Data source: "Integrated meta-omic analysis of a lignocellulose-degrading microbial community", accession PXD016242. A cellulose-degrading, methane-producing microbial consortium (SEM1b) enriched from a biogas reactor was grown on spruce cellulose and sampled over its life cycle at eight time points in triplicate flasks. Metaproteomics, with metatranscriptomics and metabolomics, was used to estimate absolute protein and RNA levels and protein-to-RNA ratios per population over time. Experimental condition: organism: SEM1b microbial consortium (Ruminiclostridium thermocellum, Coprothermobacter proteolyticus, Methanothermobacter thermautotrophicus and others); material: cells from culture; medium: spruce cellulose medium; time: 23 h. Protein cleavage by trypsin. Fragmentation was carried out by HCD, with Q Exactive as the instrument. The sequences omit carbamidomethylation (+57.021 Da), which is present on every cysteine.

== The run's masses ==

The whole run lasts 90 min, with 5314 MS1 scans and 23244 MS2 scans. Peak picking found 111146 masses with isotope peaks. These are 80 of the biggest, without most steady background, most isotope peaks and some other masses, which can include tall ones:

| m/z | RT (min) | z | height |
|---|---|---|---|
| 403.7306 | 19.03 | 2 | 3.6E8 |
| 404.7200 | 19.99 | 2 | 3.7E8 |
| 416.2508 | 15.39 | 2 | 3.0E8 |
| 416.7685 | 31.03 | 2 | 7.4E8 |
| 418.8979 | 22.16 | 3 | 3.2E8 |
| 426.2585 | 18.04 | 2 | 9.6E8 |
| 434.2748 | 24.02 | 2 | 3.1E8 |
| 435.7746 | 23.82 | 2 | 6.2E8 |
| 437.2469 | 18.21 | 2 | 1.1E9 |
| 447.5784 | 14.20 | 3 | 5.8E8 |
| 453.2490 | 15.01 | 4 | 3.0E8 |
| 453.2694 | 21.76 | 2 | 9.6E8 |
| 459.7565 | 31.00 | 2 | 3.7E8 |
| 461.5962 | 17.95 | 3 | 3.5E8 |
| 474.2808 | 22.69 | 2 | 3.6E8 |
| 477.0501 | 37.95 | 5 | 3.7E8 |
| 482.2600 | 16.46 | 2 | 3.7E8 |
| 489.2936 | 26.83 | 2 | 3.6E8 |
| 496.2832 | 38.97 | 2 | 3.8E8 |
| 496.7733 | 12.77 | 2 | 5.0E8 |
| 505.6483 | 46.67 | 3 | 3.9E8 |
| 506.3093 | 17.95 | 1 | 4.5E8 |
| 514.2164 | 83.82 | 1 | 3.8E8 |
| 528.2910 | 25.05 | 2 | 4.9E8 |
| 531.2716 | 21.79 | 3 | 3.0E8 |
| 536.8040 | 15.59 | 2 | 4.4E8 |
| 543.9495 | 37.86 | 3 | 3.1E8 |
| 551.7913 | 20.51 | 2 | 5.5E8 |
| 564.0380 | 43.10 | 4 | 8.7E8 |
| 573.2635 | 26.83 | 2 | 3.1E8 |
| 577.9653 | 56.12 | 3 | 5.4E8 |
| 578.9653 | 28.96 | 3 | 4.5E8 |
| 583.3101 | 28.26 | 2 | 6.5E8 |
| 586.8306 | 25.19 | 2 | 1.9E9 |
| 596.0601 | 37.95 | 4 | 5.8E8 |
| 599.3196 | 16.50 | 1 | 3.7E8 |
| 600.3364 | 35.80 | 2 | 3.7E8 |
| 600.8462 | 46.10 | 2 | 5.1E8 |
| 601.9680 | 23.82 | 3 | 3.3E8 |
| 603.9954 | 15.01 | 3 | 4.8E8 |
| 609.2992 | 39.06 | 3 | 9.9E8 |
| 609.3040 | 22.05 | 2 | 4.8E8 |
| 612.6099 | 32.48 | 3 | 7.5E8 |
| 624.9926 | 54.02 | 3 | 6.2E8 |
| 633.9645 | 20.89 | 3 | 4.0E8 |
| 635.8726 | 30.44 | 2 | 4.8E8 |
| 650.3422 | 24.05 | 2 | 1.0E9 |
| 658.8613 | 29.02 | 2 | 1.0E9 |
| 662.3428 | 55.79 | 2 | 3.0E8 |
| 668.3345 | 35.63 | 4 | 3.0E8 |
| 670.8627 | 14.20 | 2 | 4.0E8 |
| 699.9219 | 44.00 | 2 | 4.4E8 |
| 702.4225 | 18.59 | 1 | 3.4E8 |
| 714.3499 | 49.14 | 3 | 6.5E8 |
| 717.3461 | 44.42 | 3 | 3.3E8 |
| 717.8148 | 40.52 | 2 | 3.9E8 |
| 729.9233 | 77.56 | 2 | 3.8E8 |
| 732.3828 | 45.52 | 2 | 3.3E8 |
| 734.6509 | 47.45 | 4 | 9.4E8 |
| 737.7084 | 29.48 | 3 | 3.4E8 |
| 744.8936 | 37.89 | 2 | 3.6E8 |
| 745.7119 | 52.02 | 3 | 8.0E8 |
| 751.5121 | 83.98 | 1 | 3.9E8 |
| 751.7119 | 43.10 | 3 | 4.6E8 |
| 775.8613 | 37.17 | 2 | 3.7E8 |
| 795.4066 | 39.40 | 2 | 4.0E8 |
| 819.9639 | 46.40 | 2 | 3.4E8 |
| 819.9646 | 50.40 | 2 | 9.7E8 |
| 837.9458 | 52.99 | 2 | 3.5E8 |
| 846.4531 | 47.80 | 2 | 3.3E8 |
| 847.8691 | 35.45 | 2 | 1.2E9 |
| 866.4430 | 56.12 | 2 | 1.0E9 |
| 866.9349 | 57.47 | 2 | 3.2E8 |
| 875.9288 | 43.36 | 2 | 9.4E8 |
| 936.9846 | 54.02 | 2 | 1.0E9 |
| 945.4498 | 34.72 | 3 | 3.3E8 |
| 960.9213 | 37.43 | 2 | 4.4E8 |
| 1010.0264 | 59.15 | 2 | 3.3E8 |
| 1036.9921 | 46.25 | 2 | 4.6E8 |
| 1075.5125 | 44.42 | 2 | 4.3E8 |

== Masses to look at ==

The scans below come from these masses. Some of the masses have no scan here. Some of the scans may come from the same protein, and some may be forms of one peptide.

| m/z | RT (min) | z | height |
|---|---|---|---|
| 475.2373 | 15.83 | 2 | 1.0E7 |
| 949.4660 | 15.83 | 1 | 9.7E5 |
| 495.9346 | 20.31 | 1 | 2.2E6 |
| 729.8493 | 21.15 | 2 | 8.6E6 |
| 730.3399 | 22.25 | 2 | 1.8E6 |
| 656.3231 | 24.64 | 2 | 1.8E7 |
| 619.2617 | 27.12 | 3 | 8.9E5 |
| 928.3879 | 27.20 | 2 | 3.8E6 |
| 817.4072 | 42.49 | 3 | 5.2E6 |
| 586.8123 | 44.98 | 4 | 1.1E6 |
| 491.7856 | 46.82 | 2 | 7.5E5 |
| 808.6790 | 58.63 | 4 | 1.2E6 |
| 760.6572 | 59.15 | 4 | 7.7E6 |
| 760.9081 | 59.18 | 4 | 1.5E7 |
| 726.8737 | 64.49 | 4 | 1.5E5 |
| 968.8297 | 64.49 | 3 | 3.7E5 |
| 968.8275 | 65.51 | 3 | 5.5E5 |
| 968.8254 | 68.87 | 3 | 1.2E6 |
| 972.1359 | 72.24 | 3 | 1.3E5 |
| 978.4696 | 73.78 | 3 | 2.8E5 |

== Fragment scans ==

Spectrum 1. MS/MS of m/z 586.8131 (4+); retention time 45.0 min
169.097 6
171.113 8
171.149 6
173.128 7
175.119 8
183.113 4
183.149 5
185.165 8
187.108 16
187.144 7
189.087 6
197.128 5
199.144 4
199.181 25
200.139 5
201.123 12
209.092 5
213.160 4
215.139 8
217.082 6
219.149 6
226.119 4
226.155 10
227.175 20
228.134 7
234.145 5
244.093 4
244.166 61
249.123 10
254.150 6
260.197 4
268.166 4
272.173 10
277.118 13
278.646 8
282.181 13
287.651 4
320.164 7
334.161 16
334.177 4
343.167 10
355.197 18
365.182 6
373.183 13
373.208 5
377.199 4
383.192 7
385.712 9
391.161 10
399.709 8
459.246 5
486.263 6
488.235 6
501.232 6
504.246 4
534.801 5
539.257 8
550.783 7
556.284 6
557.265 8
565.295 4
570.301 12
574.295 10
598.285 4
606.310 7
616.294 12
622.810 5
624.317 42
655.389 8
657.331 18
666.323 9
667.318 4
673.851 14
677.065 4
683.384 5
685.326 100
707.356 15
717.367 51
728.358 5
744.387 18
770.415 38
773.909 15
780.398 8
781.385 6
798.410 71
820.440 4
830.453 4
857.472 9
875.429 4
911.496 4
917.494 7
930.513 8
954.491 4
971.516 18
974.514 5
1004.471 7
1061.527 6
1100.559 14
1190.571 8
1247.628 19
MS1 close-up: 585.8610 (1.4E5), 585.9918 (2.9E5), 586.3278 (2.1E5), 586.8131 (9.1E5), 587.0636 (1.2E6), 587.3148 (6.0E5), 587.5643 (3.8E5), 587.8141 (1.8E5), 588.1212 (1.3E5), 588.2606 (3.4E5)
Assignments:
ion	m/z
y2 +PK	244.166
y3 +E	373.208
y3 2+	187.108
y4 +D	488.235
y5 +Q	616.294
y6 +K	744.387
y7 +L	857.472
y8 +N	971.516
y8 2+	486.263
y9 +E	1100.559
y9 2+	550.783
y10 +F	1247.628
y10 2+	624.317
y11 2+ +V	673.851
y12 2+ +S	717.367
y13 2+ +I	773.909
y14 2+ +I	830.453
b2 +DT	217.082
b3 +R	373.183
b5 +PS	557.265
b6 +Q	685.326
b6 2+	343.167
b7 +I	798.410
b7 2+	399.709
b8 +I	911.496
y2-H2O	226.155
y3-H2O	355.197
y5-H2O	598.285
y8-NH3	954.491
b5-H2O	539.257
b6-H2O	667.318
b6-H2O 2+	334.161
b7-H2O	780.398
b7-NH3	781.385
a2	189.087
a6	657.331
a7	770.415
int IS-CO	173.128
int IS-H2O	183.113
int II-CO	199.181
int NL-CO	200.139
int IS	201.123
int II	227.175
int NL	228.134
int EN	244.093
int FE-CO	249.123
int FE	277.118
int SVF	334.177
int FEN	391.161
int KQDE	501.232
int FENL	504.246
Peptide candidates:
#1 DTRPSQIISVFENLKQDEPK [firm]
From: Pyruvate:ferredoxin oxidoreductase (Cthe_3120, A3DK36, Acetivibrio thermocellus)

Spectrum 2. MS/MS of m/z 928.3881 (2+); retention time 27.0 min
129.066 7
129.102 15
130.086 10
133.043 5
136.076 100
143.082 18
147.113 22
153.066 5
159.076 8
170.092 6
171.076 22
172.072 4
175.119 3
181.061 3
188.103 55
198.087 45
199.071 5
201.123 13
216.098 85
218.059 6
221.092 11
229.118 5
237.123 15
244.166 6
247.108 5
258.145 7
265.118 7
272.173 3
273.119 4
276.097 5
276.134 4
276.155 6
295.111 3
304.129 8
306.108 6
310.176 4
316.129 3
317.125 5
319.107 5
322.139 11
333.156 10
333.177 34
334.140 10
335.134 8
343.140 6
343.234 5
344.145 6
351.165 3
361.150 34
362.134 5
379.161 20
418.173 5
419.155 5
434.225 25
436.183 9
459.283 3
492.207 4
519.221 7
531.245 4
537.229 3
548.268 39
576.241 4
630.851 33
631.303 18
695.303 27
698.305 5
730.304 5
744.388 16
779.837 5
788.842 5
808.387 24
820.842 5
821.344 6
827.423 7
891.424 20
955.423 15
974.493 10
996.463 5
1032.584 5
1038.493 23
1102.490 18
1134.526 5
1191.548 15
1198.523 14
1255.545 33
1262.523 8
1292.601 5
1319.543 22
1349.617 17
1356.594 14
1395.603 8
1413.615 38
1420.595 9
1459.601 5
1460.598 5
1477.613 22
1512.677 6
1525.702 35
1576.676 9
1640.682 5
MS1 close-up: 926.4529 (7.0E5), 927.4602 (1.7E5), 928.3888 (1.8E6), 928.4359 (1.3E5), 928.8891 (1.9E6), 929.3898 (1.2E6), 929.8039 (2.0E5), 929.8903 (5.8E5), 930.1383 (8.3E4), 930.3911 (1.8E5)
Assignments:
ion	m/z
y1 +K	147.113
y2 +E	276.155
y3 +G	333.177
y4 +T	434.225
y5 +N	548.268
y6 +M[+15.9949]	695.303
y7 +L	808.387
y8 +M[+15.9949]	955.423
y9 +F	1102.490
y10 +C	1262.523
y11 +G	1319.543
y12 +T	1420.595
y13 +G	1477.613
y14 +Y	1640.682
y14 2+	820.842
b2 +NT	216.098
b3 +Y	379.161
b4 +G	436.183
b5 +T	537.229
y1-H2O	129.102
y1-NH3	130.086
y2-H2O	258.145
y5-NH3	531.245
y6-CH4SO	631.303
y7-CH4SO	744.388
y8-CH4SO	891.424
y9-CH4SO	1038.493
y10-CH4SO	1198.523
y11-CH4SO	1255.545
y12-CH4SO	1356.594
y13-CH4SO	1413.615
y13-H2O	1459.601
y13-NH3	1460.598
y13-H2O 2+	730.304
y14-CH4SO	1576.676
y14-CH4SO 2+	788.842
b2-H2O	198.087
b2-NH3	199.071
b3-H2O	361.150
b3-NH3	362.134
b4-H2O	418.173
b4-NH3	419.155
b5-H2O	519.221
b6-H2O	576.241
a2	188.103
a3	351.165
int GT	159.076
int GC	218.059
int YG	221.092
int TY-CO	237.123
int TY-H2O	247.108
int TY	265.118
int NTG	273.119
int FM[+15.9949]	295.111
int TYG-H2O	304.129
int TGC	319.107
int TYG	322.139
C(cam) immonium	133.043
Y immonium	136.076
y14 2+ isotope	821.344
Peptide candidates:
#1 NTYGTGCFM[+15.9949]LM[+15.9949]NTGEK [firm]
From: Glycerol kinase (glpK, F4LVR2, Tepidanaerobacter acetatoxydans)

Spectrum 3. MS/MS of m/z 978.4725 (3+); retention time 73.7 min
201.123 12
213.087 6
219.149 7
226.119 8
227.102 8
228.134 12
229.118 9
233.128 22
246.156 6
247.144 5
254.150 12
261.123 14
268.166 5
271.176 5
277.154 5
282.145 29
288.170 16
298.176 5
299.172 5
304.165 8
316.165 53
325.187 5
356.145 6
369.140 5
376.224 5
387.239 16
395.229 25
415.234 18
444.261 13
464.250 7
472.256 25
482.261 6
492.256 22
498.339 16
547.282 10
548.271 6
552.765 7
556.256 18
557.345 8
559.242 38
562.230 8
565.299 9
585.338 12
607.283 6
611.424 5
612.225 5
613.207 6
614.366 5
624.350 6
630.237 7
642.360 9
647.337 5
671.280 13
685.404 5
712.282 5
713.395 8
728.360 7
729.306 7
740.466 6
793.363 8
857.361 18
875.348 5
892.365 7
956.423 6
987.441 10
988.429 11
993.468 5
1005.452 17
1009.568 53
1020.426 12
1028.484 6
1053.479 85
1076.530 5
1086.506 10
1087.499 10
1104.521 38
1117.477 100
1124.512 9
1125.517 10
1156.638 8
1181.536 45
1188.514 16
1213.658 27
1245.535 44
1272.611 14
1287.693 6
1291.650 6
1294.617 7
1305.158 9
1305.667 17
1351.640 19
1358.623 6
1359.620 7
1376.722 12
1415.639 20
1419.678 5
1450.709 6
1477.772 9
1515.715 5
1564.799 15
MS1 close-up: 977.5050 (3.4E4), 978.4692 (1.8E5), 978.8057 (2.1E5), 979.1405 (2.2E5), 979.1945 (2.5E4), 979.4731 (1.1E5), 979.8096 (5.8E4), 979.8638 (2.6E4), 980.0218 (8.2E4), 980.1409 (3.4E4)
Assignments:
ion	m/z
y2 +AR	246.156
y4 +M[+15.9949]Y	556.256
y5 +D	671.280
y6 +W	857.361
y7 +Y	1020.426
y8 +P	1117.477
y8 2+	559.242
y9 +A	1188.514
y10 +G	1245.535
y11 +L	1358.623
y12 +G	1415.639
b2 +VE	229.118
b6	630.237
b7 +V	729.306
b8 +Y	892.365
b9 +L	1005.452
b10 +V	1104.521
b12 +PA	1272.611
b13 +F	1419.678
y4-CH4SO	492.256
y5-CH4SO	607.283
y6-CH4SO	793.363
y7-CH4SO	956.423
y8-CH4SO	1053.479
y9-CH4SO	1124.512
y10-CH4SO	1181.536
y11-CH4SO	1294.617
y12-CH4SO	1351.640
y13-CH4SO	1450.709
b6-H2O	612.225
b6-NH3	613.207
b7-NH3	712.282
b8-NH3	875.348
b9-H2O	987.441
b9-NH3	988.429
b10-H2O	1086.506
b10-NH3	1087.499
a2	201.123
a10	1076.530
int GAP	226.119
int GLG	228.134
int VPA	268.166
int GLGA	299.172
int FVG	304.165
int PAF	316.165
int VYL	376.224
int VPAF	415.234
int PAFVG	472.256
int PYWD	562.230
int PAFVGL	585.338
y9-CH4SO isotope	1125.517
y11 isotope	1359.620
Peptide candidates:
#1 VEDNN[+0.9840]GVYLVPAFVGLGAPYWDM[+15.9949]YAR [fair]
#2 VEDN[+0.9840]NGVYLVPAFVGLGAPYWDM[+15.9949]YAR [speculative]
From: Glycerol kinase (glpK, F4LVR2, Tepidanaerobacter acetatoxydans)

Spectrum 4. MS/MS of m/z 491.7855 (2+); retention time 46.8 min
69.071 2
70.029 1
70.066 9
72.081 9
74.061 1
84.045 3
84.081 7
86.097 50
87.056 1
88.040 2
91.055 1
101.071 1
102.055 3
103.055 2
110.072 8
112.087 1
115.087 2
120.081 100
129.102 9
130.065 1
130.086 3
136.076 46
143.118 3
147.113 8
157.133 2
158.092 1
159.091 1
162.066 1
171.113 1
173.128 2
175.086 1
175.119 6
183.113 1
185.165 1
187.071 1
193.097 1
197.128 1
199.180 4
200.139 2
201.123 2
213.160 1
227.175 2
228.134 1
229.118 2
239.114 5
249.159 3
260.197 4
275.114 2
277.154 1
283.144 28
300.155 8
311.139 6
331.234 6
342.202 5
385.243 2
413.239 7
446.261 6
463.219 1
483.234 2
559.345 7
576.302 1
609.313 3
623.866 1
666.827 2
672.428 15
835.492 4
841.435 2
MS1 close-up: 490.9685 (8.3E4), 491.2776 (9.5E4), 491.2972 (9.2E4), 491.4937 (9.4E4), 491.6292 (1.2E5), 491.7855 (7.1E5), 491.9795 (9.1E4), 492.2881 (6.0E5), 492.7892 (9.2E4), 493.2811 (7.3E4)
Assignments:
ion	m/z
y1 +K	147.113
y2 +L	260.197
y3 +A	331.234
y4 +D	446.261
y5 +I	559.345
y6 +I	672.428
y7 +Y	835.492
b2 +FY	311.139
y1-H2O	129.102
y1-NH3	130.086
a2	283.144
int DA	187.071
int II-CO	199.180
int ID-CO	201.123
int II	227.175
int ID	229.118
int YI-CO	249.159
int YI	277.154
int IDA	300.155
int IID	342.202
int IIDA	413.239
K-NH3 immonium	84.081
L/I immonium	86.097
D immonium	88.040
F immonium	120.081
Y immonium	136.076
Peptide candidates:
#1 FYIIDALK [firm]
From: Pyruvate:ferredoxin oxidoreductase (Cthe_3120, A3DK36, Acetivibrio thermocellus)

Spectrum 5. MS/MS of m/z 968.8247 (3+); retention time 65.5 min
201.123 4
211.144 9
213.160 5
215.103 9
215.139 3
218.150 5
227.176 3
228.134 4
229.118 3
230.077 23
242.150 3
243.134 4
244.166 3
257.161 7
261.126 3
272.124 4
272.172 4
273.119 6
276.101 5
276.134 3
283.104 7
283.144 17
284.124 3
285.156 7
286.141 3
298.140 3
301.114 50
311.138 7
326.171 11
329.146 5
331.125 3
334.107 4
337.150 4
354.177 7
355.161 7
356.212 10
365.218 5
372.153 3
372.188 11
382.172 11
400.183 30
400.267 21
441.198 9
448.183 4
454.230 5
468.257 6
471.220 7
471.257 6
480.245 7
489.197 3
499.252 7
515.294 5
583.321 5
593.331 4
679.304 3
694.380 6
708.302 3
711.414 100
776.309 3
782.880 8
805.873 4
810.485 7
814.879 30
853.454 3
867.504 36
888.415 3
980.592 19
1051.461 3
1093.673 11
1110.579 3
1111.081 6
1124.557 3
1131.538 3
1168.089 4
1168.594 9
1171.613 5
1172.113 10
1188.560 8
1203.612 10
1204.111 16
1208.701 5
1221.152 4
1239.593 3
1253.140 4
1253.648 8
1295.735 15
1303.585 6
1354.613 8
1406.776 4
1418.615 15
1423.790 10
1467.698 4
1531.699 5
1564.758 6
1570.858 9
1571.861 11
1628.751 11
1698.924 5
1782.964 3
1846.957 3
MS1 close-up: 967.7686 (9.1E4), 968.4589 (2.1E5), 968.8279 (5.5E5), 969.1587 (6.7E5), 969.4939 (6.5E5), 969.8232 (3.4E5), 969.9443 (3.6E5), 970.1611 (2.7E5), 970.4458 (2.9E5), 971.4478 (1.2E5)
Assignments:
ion	m/z
y2 +PK	244.166
y3 +R	400.267
y4 +D	515.294
y6 +PV	711.414
y6 2+	356.212
y7 +V	810.485
y8 +G	867.504
y9 +L	980.592
y10 +I	1093.673
y11 +D	1208.701
y12 +S	1295.735
y13 +Q	1423.790
y14 +F	1570.858
y15 +Q	1698.924
y19 2+	1110.579
y20 2+ +N[+0.9840]	1168.089
y21 2+ +A	1203.612
y22 2+ +V	1253.140
b2 +VD	215.103
b3 +G	272.124
b4 +G	329.146
b5 +A	400.183
b6 +V	499.252
y13-NH3	1406.776
y21-CH4SO 2+	1171.613
y22-CH4SO 2+	1221.152
b4-H2O	311.138
b5-H2O	382.172
a5	372.188
a6	471.257
int DI-CO	201.123
int IL	227.176
int GAV	228.134
int DI	229.118
int N[+0.9840]N	230.077
int AVA	242.150
int LM[+15.9949]	261.126
int M[+15.9949]Q	276.101
int QF	276.134
int GGAV	285.156
int VAN[+0.9840]	286.141
int AN[+0.9840]N	301.114
int QSD	331.125
int AN[+0.9840]NF	448.183
int PVDR	468.257
y19 2+ isotope	1111.081
y20 2+ isotope	1168.594
y21-CH4SO 2+ isotope	1172.113
y21 2+ isotope	1204.111
y22 2+ isotope	1253.648
y14 isotope	1571.861
Peptide candidates:
#1 VDGGAVAN[+0.9840]NFLM[+15.9949]QFQSDILGVPVDRPK [fair]
#2 VDGGAVANN[+0.9840]FLM[+15.9949]QFQSDILGVPVDRPK [speculative]
#3 VDGGAVANNFLM[+15.9949]Q[+0.9840]FQSDILGVPVDRPK [speculative]
From: Glycerol kinase (glpK, F4LVR2, Tepidanaerobacter acetatoxydans)

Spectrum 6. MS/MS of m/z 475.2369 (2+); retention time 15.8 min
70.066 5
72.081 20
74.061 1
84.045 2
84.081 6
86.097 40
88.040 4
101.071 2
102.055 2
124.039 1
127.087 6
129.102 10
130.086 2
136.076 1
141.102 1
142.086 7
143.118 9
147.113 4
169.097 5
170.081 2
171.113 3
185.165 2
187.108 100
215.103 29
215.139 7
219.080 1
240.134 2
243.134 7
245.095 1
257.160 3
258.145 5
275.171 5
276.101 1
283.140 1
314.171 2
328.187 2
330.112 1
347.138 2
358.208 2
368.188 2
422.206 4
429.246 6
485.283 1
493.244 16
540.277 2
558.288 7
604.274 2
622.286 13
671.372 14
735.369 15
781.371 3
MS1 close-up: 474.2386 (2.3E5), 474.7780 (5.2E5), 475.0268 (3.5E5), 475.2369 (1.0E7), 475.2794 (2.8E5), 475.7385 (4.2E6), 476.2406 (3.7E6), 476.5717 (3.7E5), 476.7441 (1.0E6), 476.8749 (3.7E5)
Assignments:
ion	m/z
y1 +K	147.113
y2 +Q	275.171
y3 +M[+15.9949]	422.206
y4 +A	493.244
y5 +E	622.286
y6 +L	735.369
y6 2+	368.188
b2 +DV	215.103
b3 +L	328.187
y1-H2O	129.102
y1-NH3	130.086
y2-H2O	257.160
y2-NH3	258.145
y3-CH4SO	358.208
y4-CH4SO	429.246
y5-CH4SO	558.288
y5-H2O	604.274
y6-CH4SO	671.372
a1	88.040
a2	187.108
int LE-CO	215.139
int AM[+15.9949]	219.080
int LE	243.134
int M[+15.9949]Q	276.101
int LEA	314.171
int AM[+15.9949]Q	347.138
V immonium	72.081
E-H2O immonium	84.045
K-NH3 immonium	84.081
L/I immonium	86.097
Q immonium	101.071
E immonium	102.055
Peptide candidates:
#1 DVLEAM[+15.9949]QK [firm]
From: Glycerol kinase (glpK, F4LVR2, Tepidanaerobacter acetatoxydans)

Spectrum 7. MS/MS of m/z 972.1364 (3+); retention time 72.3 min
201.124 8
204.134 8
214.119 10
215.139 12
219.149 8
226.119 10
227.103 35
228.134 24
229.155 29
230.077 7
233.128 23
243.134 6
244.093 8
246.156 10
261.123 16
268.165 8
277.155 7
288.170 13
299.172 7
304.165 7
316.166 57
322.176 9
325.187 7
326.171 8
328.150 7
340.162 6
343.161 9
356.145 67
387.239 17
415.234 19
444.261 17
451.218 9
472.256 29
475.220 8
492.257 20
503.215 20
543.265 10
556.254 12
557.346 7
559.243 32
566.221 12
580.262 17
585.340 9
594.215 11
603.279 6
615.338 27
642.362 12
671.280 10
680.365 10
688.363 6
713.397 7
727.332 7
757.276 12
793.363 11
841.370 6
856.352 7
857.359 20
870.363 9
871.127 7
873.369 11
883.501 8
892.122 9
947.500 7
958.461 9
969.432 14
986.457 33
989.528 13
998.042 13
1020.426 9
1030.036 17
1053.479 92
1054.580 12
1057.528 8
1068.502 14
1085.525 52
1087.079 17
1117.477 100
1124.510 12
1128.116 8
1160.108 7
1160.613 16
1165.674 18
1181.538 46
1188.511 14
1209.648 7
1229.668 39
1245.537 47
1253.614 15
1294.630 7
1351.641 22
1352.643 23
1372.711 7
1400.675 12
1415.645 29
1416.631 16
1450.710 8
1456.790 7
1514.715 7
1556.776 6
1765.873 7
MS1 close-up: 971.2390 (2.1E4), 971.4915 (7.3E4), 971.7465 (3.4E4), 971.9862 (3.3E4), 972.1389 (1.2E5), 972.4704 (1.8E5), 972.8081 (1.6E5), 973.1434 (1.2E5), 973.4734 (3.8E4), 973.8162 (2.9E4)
Assignments:
ion	m/z
y2 +AR	246.156
y4 +M[+15.9949]Y	556.254
y5 +D	671.280
y6 +W	857.359
y7 +Y	1020.426
y8 +P	1117.477
y8 2+	559.243
y9 +A	1188.511
y10 +G	1245.537
y12 +GL	1415.645
y13 +V	1514.715
y24 2+	1352.643
b8	873.369
b9 +L	986.457
b10 +V	1085.525
b12 +PA	1253.614
b13 +F	1400.675
b15 +VG	1556.776
y4-CH4SO	492.257
y6-CH4SO	793.363
y8-CH4SO	1053.479
y9-CH4SO	1124.510
y10-CH4SO	1181.538
y12-CH4SO	1351.641
y13-CH4SO	1450.710
y16-CH4SO	1765.873
b6-NH3	594.215
b8-NH3	856.352
b9-NH3	969.432
b10-NH3	1068.502
a9	958.461
a10	1057.528
int GAP	226.119
int GLG	228.134
int VPA	268.165
int GLGA	299.172
int FVG	304.165
int PAF	316.166
int VPAF	415.234
int PAFVG	472.256
int PAFVGL	585.340
Peptide candidates:
#1 VE[-18.0106]DNNGVYLVPAFVGLGAPYWDM[+15.9949]YAR [tentative]
#2 VED[-18.0106]NNGVYLVPAFVGLGAPYWDM[+15.9949]YAR [speculative]
From: Glycerol kinase (glpK, F4LVR2, Tepidanaerobacter acetatoxydans)

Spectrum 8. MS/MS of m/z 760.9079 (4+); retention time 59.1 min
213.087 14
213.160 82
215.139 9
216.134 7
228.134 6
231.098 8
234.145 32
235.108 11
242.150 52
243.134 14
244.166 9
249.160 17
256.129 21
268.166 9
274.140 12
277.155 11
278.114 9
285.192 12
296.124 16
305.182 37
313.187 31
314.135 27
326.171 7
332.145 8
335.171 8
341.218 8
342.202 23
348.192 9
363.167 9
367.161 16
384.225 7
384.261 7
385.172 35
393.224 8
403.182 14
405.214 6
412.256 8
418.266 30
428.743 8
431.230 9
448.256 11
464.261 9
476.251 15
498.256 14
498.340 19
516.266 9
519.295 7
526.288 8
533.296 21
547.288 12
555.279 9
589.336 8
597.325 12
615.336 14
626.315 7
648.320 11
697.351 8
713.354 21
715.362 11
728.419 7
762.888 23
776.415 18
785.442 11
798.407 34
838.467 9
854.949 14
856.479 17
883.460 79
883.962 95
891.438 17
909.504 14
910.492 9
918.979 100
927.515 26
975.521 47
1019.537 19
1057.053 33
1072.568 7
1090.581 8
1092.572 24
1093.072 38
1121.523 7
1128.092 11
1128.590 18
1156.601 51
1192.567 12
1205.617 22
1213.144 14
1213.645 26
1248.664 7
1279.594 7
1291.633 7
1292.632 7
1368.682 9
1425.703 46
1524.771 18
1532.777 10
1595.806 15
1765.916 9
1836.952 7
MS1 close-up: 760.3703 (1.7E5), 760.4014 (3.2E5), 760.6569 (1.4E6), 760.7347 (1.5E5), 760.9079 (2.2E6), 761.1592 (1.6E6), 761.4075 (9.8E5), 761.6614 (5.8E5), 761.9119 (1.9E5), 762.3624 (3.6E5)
Assignments:
ion	m/z
y3 +SAK	305.182
y4 +I	418.266
y5 +D	533.296
y6 +N[+0.9840]	648.320
y7 +K	776.415
y8 +D	891.438
y9 +K	1019.537
y10 +W	1205.617
y11 +Y	1368.682
y12 +G	1425.703
y12 2+	713.354
y13 +V	1524.771
y13 2+	762.888
y14 +A	1595.806
y14 2+	798.407
y15 2+ +L	854.949
y16 +G	1765.916
y16 2+	883.460
y17 +A	1836.952
y17 2+	918.979
y18 2+ +L	975.521
y19 2+ +Y	1057.053
y20 2+ +A	1092.572
y21 2+ +A	1128.092
y22 2+ +G	1156.601
y23 2+ +L	1213.144
y24 2+ +A	1248.664
b2 +VI	213.160
b3 +E	342.202
b6 +TTA	615.336
b7 +L	728.419
b8 +G	785.442
b9 +A	856.479
b10 +A	927.515
b11 +Y	1090.581
y5-NH3	516.266
b5-H2O	526.288
b6-H2O	597.325
b9-H2O	838.467
b10-H2O	909.504
b11-H2O	1072.568
int ET-H2O	213.087
int IE-CO	215.139
int AVG	228.134
int ET	231.098
int AY	235.108
int ALG	242.150
int IE	243.134
int YL-CO	249.160
int TTA-H2O	256.129
int TTA	274.140
int YL	277.155
int ALGA	313.187
int ETT-H2O	314.135
int ETT	332.145
int GLAV	341.218
int AYL	348.192
int GAAY	363.167
int ETTA	403.182
int YLAG	405.214
y16 2+ isotope	883.962
y20 2+ isotope	1093.072
y21 2+ isotope	1128.590
y23 2+ isotope	1213.645
Peptide candidates:
#1 VIETTALGAAYLAGLAVGYWKDKN[+0.9840]DISAK via the M+1 peak [good]
From: Glycerol kinase (glpK, F4LVR2, Tepidanaerobacter acetatoxydans)

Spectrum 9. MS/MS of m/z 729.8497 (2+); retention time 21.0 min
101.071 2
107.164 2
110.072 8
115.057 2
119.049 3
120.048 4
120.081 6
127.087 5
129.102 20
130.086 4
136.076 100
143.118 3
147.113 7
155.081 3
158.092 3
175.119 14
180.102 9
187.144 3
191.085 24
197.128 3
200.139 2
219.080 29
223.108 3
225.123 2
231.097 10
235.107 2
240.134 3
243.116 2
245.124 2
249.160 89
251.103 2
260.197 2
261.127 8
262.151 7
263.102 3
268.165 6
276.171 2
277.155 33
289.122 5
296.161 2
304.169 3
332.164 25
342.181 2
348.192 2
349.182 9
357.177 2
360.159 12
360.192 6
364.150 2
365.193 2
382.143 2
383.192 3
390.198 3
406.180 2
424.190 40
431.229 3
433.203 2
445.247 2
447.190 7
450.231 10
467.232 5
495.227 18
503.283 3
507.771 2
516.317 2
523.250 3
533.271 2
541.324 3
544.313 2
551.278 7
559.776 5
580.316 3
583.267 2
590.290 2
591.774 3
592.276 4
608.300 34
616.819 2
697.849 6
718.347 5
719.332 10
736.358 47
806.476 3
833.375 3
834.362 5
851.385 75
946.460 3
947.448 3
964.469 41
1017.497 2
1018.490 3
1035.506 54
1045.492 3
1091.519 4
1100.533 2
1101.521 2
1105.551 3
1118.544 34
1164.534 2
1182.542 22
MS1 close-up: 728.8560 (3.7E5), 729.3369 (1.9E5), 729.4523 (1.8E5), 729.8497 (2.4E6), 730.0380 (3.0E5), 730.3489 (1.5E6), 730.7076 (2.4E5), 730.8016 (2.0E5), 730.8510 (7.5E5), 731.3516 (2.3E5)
Assignments:
ion	m/z
y1 +R	175.119
y2 +S	262.151
y3 +S	349.182
y4 +T	450.231
y5 +T	551.278
y7 +QG	736.358
y9 +LD	964.469
y10 +A	1035.506
y11 +M[+15.9949]	1182.542
y11 2+	591.774
b2 +YI	277.155
b3 +M[+15.9949]	424.190
b4 +A	495.227
y1-NH3	158.092
y2-NH3	245.124
y4-NH3	433.203
y5-H2O	533.271
y7-H2O	718.347
y7-NH3	719.332
y9-H2O	946.460
y9-NH3	947.448
y10-H2O	1017.497
y11-CH4SO	1118.544
y11-H2O	1164.534
y11-CH4SO 2+	559.776
y11-NH3 2+	583.267
b3-CH4SO	360.192
b3-H2O	406.180
b4-CH4SO	431.229
b5-CH4SO	544.313
b7-NH3	834.362
a2	249.160
a4	467.232
precursor-CH4SO 2+	697.849
int M[+15.9949]A-CO	191.085
int M[+15.9949]A	219.080
int IM[+15.9949]	261.127
int IM[+15.9949]A	332.164
int LDQ	357.177
int IM[+15.9949]AL	445.247
int M[+15.9949]ALD	447.190
Q immonium	101.071
Y immonium	136.076
y11 2+ isotope	592.276
Peptide candidates:
#1 YIM[+15.9949]ALDQGTTSSR [firm]
From: Glycerol kinase (glpK, F4LVR2, Tepidanaerobacter acetatoxydans)

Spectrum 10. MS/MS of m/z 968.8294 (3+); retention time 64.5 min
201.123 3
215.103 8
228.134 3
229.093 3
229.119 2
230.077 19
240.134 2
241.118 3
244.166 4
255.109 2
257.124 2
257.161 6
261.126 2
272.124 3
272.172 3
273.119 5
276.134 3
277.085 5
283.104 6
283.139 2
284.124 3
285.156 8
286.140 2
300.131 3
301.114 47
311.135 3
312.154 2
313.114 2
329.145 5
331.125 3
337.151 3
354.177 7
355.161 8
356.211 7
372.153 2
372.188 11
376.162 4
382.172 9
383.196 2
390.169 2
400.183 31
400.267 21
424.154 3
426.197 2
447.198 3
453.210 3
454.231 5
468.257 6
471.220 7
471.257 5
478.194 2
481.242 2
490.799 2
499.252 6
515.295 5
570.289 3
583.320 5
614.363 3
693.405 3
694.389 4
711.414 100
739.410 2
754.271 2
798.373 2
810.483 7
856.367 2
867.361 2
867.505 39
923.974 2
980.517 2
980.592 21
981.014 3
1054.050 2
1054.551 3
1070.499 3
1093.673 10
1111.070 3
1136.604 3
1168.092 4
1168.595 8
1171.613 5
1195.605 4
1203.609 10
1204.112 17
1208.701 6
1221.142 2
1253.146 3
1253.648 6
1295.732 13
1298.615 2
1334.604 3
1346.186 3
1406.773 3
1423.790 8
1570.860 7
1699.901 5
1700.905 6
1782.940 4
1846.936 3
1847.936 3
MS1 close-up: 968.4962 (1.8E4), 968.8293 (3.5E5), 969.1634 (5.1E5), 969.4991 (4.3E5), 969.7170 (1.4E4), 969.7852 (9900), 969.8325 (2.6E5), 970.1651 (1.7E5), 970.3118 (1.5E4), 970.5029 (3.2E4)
Assignments:
ion	m/z
y2 +PK	244.166
y3 +R	400.267
y4 +D	515.295
y5 +V	614.363
y6 +P	711.414
y6 2+	356.211
y7 +V	810.483
y8 +G	867.505
y9 +L	980.592
y9 2+	490.799
y10 +I	1093.673
y11 +D	1208.701
y12 +S	1295.732
y13 +Q	1423.790
y14 +F	1570.860
y15 +Q[+0.9840]	1699.901
y16 +M[+15.9949]	1846.936
y16 2+	923.974
y17 2+ +L	980.517
y18 2+ +F	1054.050
y19 2+ +N	1111.070
y20 2+ +N	1168.092
y21 2+ +A	1203.609
y22 2+ +V	1253.146
b2 +VD	215.103
b3 +G	272.124
b4 +G	329.145
b5 +A	400.183
b6 +V	499.252
b7 +A	570.289
b9 +NN	798.373
b13	1334.604
y6-H2O	693.405
y6-NH3	694.389
y13-NH3	1406.773
y16-CH4SO	1782.940
y21-CH4SO 2+	1171.613
y22-CH4SO 2+	1221.142
b4-H2O	311.135
b5-H2O	382.172
b6-H2O	481.242
a5	372.188
a6	471.257
int DI-CO	201.123
int GAV	228.134
int NN	229.093
int DI	229.119
int DGG	230.077
int LM[+15.9949]	261.126
int FQ	276.134
int M[+15.9949]Q[+0.9840]	277.085
int VAN	285.156
int ANN	300.131
int DGGA	301.114
int PVD	312.154
int QSD-H2O	313.114
int QSD	331.125
int NNF	376.162
int LM[+15.9949]Q[+0.9840]	390.169
int M[+15.9949]Q[+0.9840]F	424.154
int ANNF	447.198
int PVDR	468.257
int FQSD	478.194
y17 2+ isotope	981.014
y18 2+ isotope	1054.551
y20 2+ isotope	1168.595
y21 2+ isotope	1204.112
y22 2+ isotope	1253.648
y15 isotope	1700.905
y16 isotope	1847.936
Peptide candidates:
#1 VDGGAVANNFLM[+15.9949]Q[+0.9840]FQSDILGVPVDRPK [firm]
From: Glycerol kinase (glpK, F4LVR2, Tepidanaerobacter acetatoxydans)

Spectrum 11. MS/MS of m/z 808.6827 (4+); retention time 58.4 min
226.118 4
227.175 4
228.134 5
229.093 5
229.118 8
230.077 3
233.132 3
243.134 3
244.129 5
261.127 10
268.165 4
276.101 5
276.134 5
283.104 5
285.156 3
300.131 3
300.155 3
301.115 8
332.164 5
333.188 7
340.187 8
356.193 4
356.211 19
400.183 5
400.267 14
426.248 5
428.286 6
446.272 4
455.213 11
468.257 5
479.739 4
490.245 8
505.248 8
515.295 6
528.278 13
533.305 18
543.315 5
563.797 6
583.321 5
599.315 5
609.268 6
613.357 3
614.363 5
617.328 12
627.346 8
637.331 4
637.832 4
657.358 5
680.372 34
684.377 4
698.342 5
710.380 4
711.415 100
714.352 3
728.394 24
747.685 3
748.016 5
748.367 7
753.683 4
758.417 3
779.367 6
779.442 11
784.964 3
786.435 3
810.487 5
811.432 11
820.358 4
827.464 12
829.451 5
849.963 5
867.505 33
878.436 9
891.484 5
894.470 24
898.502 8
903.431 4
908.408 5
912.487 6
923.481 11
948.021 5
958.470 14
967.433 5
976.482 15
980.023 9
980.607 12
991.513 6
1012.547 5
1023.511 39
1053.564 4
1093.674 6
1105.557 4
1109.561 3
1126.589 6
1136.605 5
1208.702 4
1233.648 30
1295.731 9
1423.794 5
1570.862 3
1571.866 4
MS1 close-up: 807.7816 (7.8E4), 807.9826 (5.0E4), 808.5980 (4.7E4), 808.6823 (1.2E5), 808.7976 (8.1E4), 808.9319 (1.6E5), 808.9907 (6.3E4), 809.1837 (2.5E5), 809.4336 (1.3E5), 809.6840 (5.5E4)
Against scan 10, the neutral mass is about 327.24 Da heavier. Recurring here: scan 10's y6 2+, y7, y8, y10, y11, y12, y13 and y14.
Assignments:
ion	m/z
y3 +RPK	400.267
y4 +D	515.295
y5 +V	614.363
y6 +P	711.415
y6 2+	356.211
y7 +V	810.487
y8 +G	867.505
y10 +IL	1093.674
y11 +D	1208.702
y12 +S	1295.731
y13 +Q	1423.794
y14 +F	1570.862
y15 2+ +Q	849.963
y16 2+ +M[+15.9949]	923.481
y17 2+ +L	980.023
y18 2+ +F	1053.564
b4	428.286
b5 +D	543.315
b7 +GG	657.358
b8 +A	728.394
b9 +V	827.464
b10 +A	898.502
b11 +N	1012.547
b12 +N	1126.589
b12 2+	563.797
b13 2+ +F	637.331
y16-CH4SO 2+	891.484
y17-CH4SO 2+	948.021
b8-H2O	710.380
b12-NH3	1109.561
int GAV	228.134
int DGG	230.077
int VAN	285.156
int ANN	300.131
int DGGA	301.115
int AVAN	356.193
int PVDR	468.257
b13 2+ isotope	637.832
y14 isotope	1571.866
Peptide candidates:
#1 SLKVDGGAVANNFLM[+15.9949]QFQSDILGVPVDRPK [firm]
From: Glycerol kinase (glpK, F4LVR2, Tepidanaerobacter acetatoxydans)

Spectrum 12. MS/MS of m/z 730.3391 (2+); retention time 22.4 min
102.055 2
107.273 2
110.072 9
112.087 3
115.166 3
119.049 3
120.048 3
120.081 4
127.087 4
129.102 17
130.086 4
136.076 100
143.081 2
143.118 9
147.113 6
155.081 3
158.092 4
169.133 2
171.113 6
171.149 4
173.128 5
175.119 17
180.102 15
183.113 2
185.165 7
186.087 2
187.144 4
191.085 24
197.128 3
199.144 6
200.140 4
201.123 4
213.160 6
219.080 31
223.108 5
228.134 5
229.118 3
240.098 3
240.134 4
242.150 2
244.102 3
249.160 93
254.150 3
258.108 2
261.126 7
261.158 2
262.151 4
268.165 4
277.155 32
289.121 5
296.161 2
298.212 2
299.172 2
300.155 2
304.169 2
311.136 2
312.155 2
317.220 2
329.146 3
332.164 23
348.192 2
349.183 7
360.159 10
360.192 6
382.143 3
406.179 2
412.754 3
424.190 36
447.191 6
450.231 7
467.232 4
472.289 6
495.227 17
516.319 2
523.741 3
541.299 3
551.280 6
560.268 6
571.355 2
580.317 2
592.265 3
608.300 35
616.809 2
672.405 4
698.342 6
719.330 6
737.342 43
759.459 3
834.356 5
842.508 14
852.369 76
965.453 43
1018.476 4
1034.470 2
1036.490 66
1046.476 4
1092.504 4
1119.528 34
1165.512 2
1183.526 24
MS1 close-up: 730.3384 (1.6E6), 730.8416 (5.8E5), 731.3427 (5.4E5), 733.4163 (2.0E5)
Relative to scan 9, the neutral mass is about 0.98 Da heavier. The peaks in common include that scan's b2, b3, b4, y1, y2, y3, y4 and y5. Shifted by that mass, divided by the ion's charge: that scan's y7 to 737.342, y9 to 965.453, y10 to 1036.490, y11 to 1183.526, y11 2+ to 592.265.
Assignments:
ion	m/z
y1 +R	175.119
y2 +S	262.151
y3 +S	349.183
y4 +T	450.231
y5 +T	551.280
y7 +Q[+0.9840]G	737.342
y9 +LD	965.453
y10 +A	1036.490
y11 +M[+15.9949]	1183.526
y11 2+	592.265
b2 +YI	277.155
b3 +M[+15.9949]	424.190
b4 +A	495.227
y1-NH3	158.092
y7-H2O	719.330
y10-H2O	1018.476
y11-CH4SO	1119.528
y11-H2O	1165.512
y11-CH4SO 2+	560.268
b3-CH4SO	360.192
b3-H2O	406.179
a2	249.160
a4	467.232
precursor-CH4SO 2+	698.342
int M[+15.9949]A-CO	191.085
int LD-CO	201.123
int M[+15.9949]A	219.080
int LD	229.118
int IM[+15.9949]	261.126
int ALD	300.155
int IM[+15.9949]A	332.164
int M[+15.9949]ALD	447.191
R-NH3 immonium	112.087
Y immonium	136.076
Peptide candidates:
#1 YIM[+15.9949]ALDQ[+0.9840]GTTSSR [firm]
From: Glycerol kinase (glpK, F4LVR2, Tepidanaerobacter acetatoxydans)

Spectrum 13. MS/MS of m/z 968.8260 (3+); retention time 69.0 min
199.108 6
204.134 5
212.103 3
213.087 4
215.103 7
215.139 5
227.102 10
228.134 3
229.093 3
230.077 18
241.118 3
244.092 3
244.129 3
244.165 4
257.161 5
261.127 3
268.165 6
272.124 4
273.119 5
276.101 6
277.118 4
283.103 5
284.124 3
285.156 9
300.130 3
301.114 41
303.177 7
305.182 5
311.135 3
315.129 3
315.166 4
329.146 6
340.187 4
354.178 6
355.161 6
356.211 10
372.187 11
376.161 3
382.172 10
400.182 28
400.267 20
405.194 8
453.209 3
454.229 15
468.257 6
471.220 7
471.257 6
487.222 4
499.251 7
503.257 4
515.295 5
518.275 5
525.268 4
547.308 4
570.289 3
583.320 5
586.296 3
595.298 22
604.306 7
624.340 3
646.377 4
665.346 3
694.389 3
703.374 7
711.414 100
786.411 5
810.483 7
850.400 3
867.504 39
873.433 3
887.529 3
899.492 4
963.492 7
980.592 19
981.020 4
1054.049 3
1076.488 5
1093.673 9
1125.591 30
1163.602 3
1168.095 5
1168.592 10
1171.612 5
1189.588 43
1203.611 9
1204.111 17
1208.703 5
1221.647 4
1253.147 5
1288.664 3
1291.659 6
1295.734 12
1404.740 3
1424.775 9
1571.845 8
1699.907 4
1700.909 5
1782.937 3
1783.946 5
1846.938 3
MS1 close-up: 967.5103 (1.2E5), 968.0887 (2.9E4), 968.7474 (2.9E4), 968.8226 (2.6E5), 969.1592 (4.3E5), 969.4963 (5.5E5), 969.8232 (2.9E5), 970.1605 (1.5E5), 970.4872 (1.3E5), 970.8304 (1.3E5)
The same precursor as scan 10, but 4 min later. A modification may sit on another residue here, which would move the fragments between the two sites. Shared peaks include scan 10's y11, y12, y15, y16, y18 2+, y20 2+, y21 2+ and y22 2+.
Assignments:
ion	m/z
y2 +PK	244.165
y3 +R	400.267
y4 +D	515.295
y6 +PV	711.414
y6 2+	356.211
y7 +V	810.483
y8 +G	867.504
y9 +L	980.592
y10 +I	1093.673
y11 +D	1208.703
y12 +S	1295.734
y13 +Q[+0.9840]	1424.775
y14 +F	1571.845
y15 +Q	1699.907
y16 +M[+15.9949]	1846.938
y18 2+ +FL	1054.049
y20 2+ +NN	1168.095
y21 2+ +A	1203.611
y22 2+ +V	1253.147
y23 2+ +A	1288.664
b2 +VD	215.103
b3 +G	272.124
b4 +G	329.146
b5 +A	400.182
b6 +V	499.251
b7 +A	570.289
y6-NH3	694.389
y16-CH4SO	1782.937
y21-CH4SO 2+	1171.612
b4-H2O	311.135
b5-H2O	382.172
a3	244.129
a5	372.187
a6	471.257
int GAV	228.134
int NN	229.093
int DGG	230.077
int LM[+15.9949]	261.127
int M[+15.9949]Q	276.101
int FQ[+0.9840]	277.118
int VAN	285.156
int ANN	300.130
int DGGA	301.114
int NNF	376.161
int PVDR	468.257
y20 2+ isotope	1168.592
y21 2+ isotope	1204.111
y15 isotope	1700.909
y16-CH4SO isotope	1783.946
Peptide candidates:
#1 VDGGAVANNFLM[+15.9949]QFQ[+0.9840]SDILGVPVDRPK [firm]
From: Glycerol kinase (glpK, F4LVR2, Tepidanaerobacter acetatoxydans)

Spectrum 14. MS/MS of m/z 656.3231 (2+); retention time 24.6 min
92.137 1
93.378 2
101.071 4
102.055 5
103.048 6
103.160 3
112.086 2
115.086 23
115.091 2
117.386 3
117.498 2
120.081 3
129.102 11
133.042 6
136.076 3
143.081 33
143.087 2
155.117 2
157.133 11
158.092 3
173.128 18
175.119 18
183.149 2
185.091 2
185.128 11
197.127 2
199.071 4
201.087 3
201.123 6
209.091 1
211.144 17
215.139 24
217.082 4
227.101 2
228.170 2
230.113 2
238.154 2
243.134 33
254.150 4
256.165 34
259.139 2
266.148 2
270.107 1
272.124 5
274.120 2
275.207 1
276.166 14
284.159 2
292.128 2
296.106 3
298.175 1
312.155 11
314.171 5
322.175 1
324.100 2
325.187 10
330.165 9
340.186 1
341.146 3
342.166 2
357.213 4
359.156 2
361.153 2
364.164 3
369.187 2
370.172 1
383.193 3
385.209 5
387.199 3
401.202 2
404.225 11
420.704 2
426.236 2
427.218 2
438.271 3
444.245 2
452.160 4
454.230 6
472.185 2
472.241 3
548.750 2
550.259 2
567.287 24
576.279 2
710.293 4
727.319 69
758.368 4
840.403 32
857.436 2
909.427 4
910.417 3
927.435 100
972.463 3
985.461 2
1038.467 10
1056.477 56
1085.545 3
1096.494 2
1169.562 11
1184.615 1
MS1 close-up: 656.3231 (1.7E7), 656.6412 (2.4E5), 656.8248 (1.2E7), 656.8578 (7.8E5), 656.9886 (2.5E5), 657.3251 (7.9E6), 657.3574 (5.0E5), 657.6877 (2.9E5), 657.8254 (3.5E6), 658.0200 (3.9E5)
Assignments:
ion	m/z
y1 +R	175.119
y2 +T	276.166
y3 +Q	404.225
y4 +Y	567.287
y5 +C	727.319
y5 2+	364.164
y6 +I	840.403
y6 2+	420.704
y7 +S	927.435
y8 +E	1056.477
y9 +L	1169.562
b2 +AA	143.081
b3 +L	256.165
b4 +E	385.209
b5 +S	472.241
y1-NH3	158.092
y2-NH3	259.139
y3-NH3	387.199
y4-NH3	550.259
y5-NH3	710.293
y7-H2O	909.427
y7-NH3	910.417
y8-H2O	1038.467
y9-H2O 2+	576.279
b3-H2O	238.154
b5-H2O	454.230
a2	115.086
a3	228.170
a4	357.213
a5	444.245
int AL-CO	157.133
int SI-CO	173.128
int AL	185.128
int ES-H2O	199.071
int SI	201.123
int LE-CO	215.139
int ES	217.082
int QT	230.113
int LE	243.134
int IC	274.120
int YQ	292.128
int CY-CO	296.106
int LES-H2O	312.155
int ALE	314.171
int CY	324.100
int LES	330.165
int SIC	361.153
int ALES	401.202
int CYQ	452.160
Q immonium	101.071
E immonium	102.055
R-NH3 immonium	112.086
C(cam) immonium	133.042
Y immonium	136.076
Peptide candidates:
#1 AALESICYQTR [firm]
From: Glycerol kinase (glpK, F4LVR2, Tepidanaerobacter acetatoxydans)

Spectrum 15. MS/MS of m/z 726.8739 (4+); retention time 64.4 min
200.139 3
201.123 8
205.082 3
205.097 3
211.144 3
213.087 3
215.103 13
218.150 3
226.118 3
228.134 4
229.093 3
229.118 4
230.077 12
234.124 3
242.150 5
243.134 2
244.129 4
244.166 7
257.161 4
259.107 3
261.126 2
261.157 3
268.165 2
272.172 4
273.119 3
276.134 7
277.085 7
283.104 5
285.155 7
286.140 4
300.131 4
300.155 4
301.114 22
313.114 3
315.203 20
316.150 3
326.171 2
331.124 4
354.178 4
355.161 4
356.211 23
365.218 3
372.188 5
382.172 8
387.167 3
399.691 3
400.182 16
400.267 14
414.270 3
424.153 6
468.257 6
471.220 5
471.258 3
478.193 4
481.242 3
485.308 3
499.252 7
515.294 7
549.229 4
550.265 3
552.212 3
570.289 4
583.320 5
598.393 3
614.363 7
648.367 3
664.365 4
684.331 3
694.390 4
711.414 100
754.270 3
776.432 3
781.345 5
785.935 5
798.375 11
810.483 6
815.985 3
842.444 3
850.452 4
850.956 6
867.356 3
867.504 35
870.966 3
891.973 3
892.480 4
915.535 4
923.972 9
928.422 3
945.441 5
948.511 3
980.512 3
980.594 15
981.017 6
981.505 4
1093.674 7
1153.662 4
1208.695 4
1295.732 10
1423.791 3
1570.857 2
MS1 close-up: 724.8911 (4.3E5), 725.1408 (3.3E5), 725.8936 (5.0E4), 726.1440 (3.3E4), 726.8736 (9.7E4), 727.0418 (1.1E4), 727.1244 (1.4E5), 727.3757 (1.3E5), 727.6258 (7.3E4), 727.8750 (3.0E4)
The same neutral mass as scan 10, at another charge and at about the same time. Recurring here: scan 10's y9, y10, y11, y12, y13, y14, y16 2+ and y17 2+.
Assignments:
ion	m/z
y2 +PK	244.166
y3 +R	400.267
y4 +D	515.294
y5 +V	614.363
y6 +P	711.414
y6 2+	356.211
y7 +V	810.483
y8 +G	867.504
y9 +L	980.594
y10 +I	1093.674
y11 +D	1208.695
y12 +S	1295.732
y12 2+	648.367
y13 +Q	1423.791
y14 +F	1570.857
y14 2+	785.935
y15 2+ +Q[+0.9840]	850.452
y16 2+ +M[+15.9949]	923.972
y17 2+ +L	980.512
b2 +VD	215.103
b5 +GGA	400.182
b6 +V	499.252
b7 +A	570.289
b8 +N	684.331
b9 +N	798.375
b10 +F	945.441
y6-NH3	694.390
y16-CH4SO 2+	891.973
y17-CH4SO 2+	948.511
b5-H2O	382.172
b6-H2O	481.242
b9-NH3	781.345
b10-NH3	928.422
a3	244.129
a5	372.188
a6	471.258
int DI-CO	201.123
int GAV	228.134
int NN	229.093
int DI	229.118
int DGG	230.077
int AVA	242.150
int LM[+15.9949]	261.126
int FL	261.157
int FQ	276.134
int M[+15.9949]Q[+0.9840]	277.085
int VAN	285.155
int ANN	300.131
int DGGA	301.114
int QSD-H2O	313.114
int SDI	316.150
int QSD	331.124
int M[+15.9949]Q[+0.9840]F	424.153
int PVDR	468.257
int FQSD	478.193
int M[+15.9949]Q[+0.9840]FQ	552.212
y15 2+ isotope	850.956
y16-CH4SO 2+ isotope	892.480
y17 2+ isotope	981.017
Peptide candidates:
#1 VDGGAVANNFLM[+15.9949]Q[+0.9840]FQSDILGVPVDRPK [firm]
From: Glycerol kinase (glpK, F4LVR2, Tepidanaerobacter acetatoxydans)

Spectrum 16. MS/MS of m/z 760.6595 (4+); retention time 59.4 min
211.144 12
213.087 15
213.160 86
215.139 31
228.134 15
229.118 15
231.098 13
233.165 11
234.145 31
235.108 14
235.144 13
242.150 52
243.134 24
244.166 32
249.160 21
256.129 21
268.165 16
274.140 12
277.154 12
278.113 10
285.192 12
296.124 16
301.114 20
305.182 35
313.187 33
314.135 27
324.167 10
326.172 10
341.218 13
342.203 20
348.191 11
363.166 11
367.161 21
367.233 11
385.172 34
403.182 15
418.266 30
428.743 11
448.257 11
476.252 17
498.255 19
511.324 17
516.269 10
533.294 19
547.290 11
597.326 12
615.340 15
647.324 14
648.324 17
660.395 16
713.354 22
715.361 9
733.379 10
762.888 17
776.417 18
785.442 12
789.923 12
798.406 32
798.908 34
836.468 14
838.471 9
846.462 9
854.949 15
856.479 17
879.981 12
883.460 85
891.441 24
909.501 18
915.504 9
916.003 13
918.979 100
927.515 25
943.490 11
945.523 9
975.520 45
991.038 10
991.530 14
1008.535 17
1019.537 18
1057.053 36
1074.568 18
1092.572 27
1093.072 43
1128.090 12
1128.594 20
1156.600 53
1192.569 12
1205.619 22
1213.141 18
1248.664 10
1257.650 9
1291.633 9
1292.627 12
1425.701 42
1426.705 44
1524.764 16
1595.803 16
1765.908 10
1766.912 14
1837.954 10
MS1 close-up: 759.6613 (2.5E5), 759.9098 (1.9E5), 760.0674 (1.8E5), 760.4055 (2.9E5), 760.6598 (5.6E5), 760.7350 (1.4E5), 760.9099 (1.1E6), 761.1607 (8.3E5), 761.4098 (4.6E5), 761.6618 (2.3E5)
Assignments:
ion	m/z
y3 +SAK	305.182
y4 +I	418.266
y5 +D	533.294
y6 +N[+0.9840]	648.324
y7 +K	776.417
y8 +D	891.441
y9 +K	1019.537
y10 +W	1205.619
y12 +GY	1425.701
y12 2+	713.354
y13 +V	1524.764
y13 2+	762.888
y14 +A	1595.803
y14 2+	798.406
y15 2+ +L	854.949
y16 +G	1765.908
y16 2+	883.460
y17 2+ +A	918.979
y18 2+ +L	975.520
y19 2+ +Y	1057.053
y20 2+ +A	1092.572
y21 2+ +A	1128.090
y22 2+ +G	1156.600
y23 2+ +L	1213.141
y24 2+ +A	1248.664
b2 +VI	213.160
b3 +E	342.203
b6 +TTA	615.340
b8 +LG	785.442
b9 +A	856.479
b10 +A	927.515
y5-NH3	516.269
b6-H2O	597.326
b9-H2O	838.471
b10-H2O	909.501
int ET-H2O	213.087
int IE-CO	215.139
int AVG	228.134
int DI	229.118
int ET	231.098
int AY	235.108
int ALG	242.150
int IE	243.134
int YL-CO	249.160
int TTA-H2O	256.129
int TTA	274.140
int YL	277.154
int ALGA	313.187
int GLAV	341.218
int AYL	348.191
int GAAY	363.166
int ETTA	403.182
y14 2+ isotope	798.908
y20 2+ isotope	1093.072
y21 2+ isotope	1128.594
y12 isotope	1426.705
y16 isotope	1766.912
Peptide candidates:
#1 VIETTALGAAYLAGLAVGYWKDKN[+0.9840]DISAK [firm]
From: Glycerol kinase (glpK, F4LVR2, Tepidanaerobacter acetatoxydans)

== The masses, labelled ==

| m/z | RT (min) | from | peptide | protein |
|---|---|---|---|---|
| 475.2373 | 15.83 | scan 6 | DVLEAM[+15.9949]QK | glpK |
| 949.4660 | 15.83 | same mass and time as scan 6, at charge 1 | DVLEAM[+15.9949]QK | glpK |
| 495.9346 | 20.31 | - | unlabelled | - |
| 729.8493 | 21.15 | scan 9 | YIM[+15.9949]ALDQGTTSSR | glpK |
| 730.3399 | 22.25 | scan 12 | YIM[+15.9949]ALDQ[+0.9840]GTTSSR | glpK |
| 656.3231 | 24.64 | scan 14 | AALESICYQTR | glpK |
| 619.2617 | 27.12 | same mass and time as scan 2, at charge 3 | NTYGTGCFM[+15.9949]LM[+15.9949]NTGEK | glpK |
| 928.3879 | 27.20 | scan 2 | NTYGTGCFM[+15.9949]LM[+15.9949]NTGEK | glpK |
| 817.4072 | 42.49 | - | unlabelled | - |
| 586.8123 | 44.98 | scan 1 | DTRPSQIISVFENLKQDEPK | Pyruvate:ferredoxin oxidoreductase (A3DK36) |
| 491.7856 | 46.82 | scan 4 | FYIIDALK | Pyruvate:ferredoxin oxidoreductase (A3DK36) |
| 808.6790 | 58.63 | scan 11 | SLKVDGGAVANNFLM[+15.9949]QFQSDILGVPVDRPK | glpK |
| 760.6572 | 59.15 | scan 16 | VIETTALGAAYLAGLAVGYWKDKN[+0.9840]DISAK | glpK |
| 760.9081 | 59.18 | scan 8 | VIETTALGAAYLAGLAVGYWKDKN[+0.9840]DISAK via the M+1 peak | glpK |
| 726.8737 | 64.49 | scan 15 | VDGGAVANNFLM[+15.9949]Q[+0.9840]FQSDILGVPVDRPK | glpK |
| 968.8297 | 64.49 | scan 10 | VDGGAVANNFLM[+15.9949]Q[+0.9840]FQSDILGVPVDRPK | glpK |
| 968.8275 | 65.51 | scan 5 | VDGGAVAN[+0.9840]NFLM[+15.9949]QFQSDILGVPVDRPK (site uncertain) | glpK |
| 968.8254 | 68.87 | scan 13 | VDGGAVANNFLM[+15.9949]QFQ[+0.9840]SDILGVPVDRPK | glpK |
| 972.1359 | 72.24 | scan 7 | VE[-18.0106]DNNGVYLVPAFVGLGAPYWDM[+15.9949]YAR (site uncertain) | glpK |
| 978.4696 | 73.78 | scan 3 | VEDNN[+0.9840]GVYLVPAFVGLGAPYWDM[+15.9949]YAR (site uncertain) | glpK |

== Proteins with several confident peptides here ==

- Scans 1 and 4: 2 peptides of Pyruvate:ferredoxin oxidoreductase (Cthe_3120, A3DK36, Acetivibrio thermocellus). These scans cover residues 370-389 and 541-548 of its 1178 residues.
- Scans 2, 3, 5, 6, 7, 8, 9, 10, 11, 12, 13, 14, 15 and 16: 8 peptides of Glycerol kinase (glpK, F4LVR2, Tepidanaerobacter acetatoxydans). These scans cover residues 4-16, 261-276, 334-359, 377-395 and 403-461 of its 497 residues.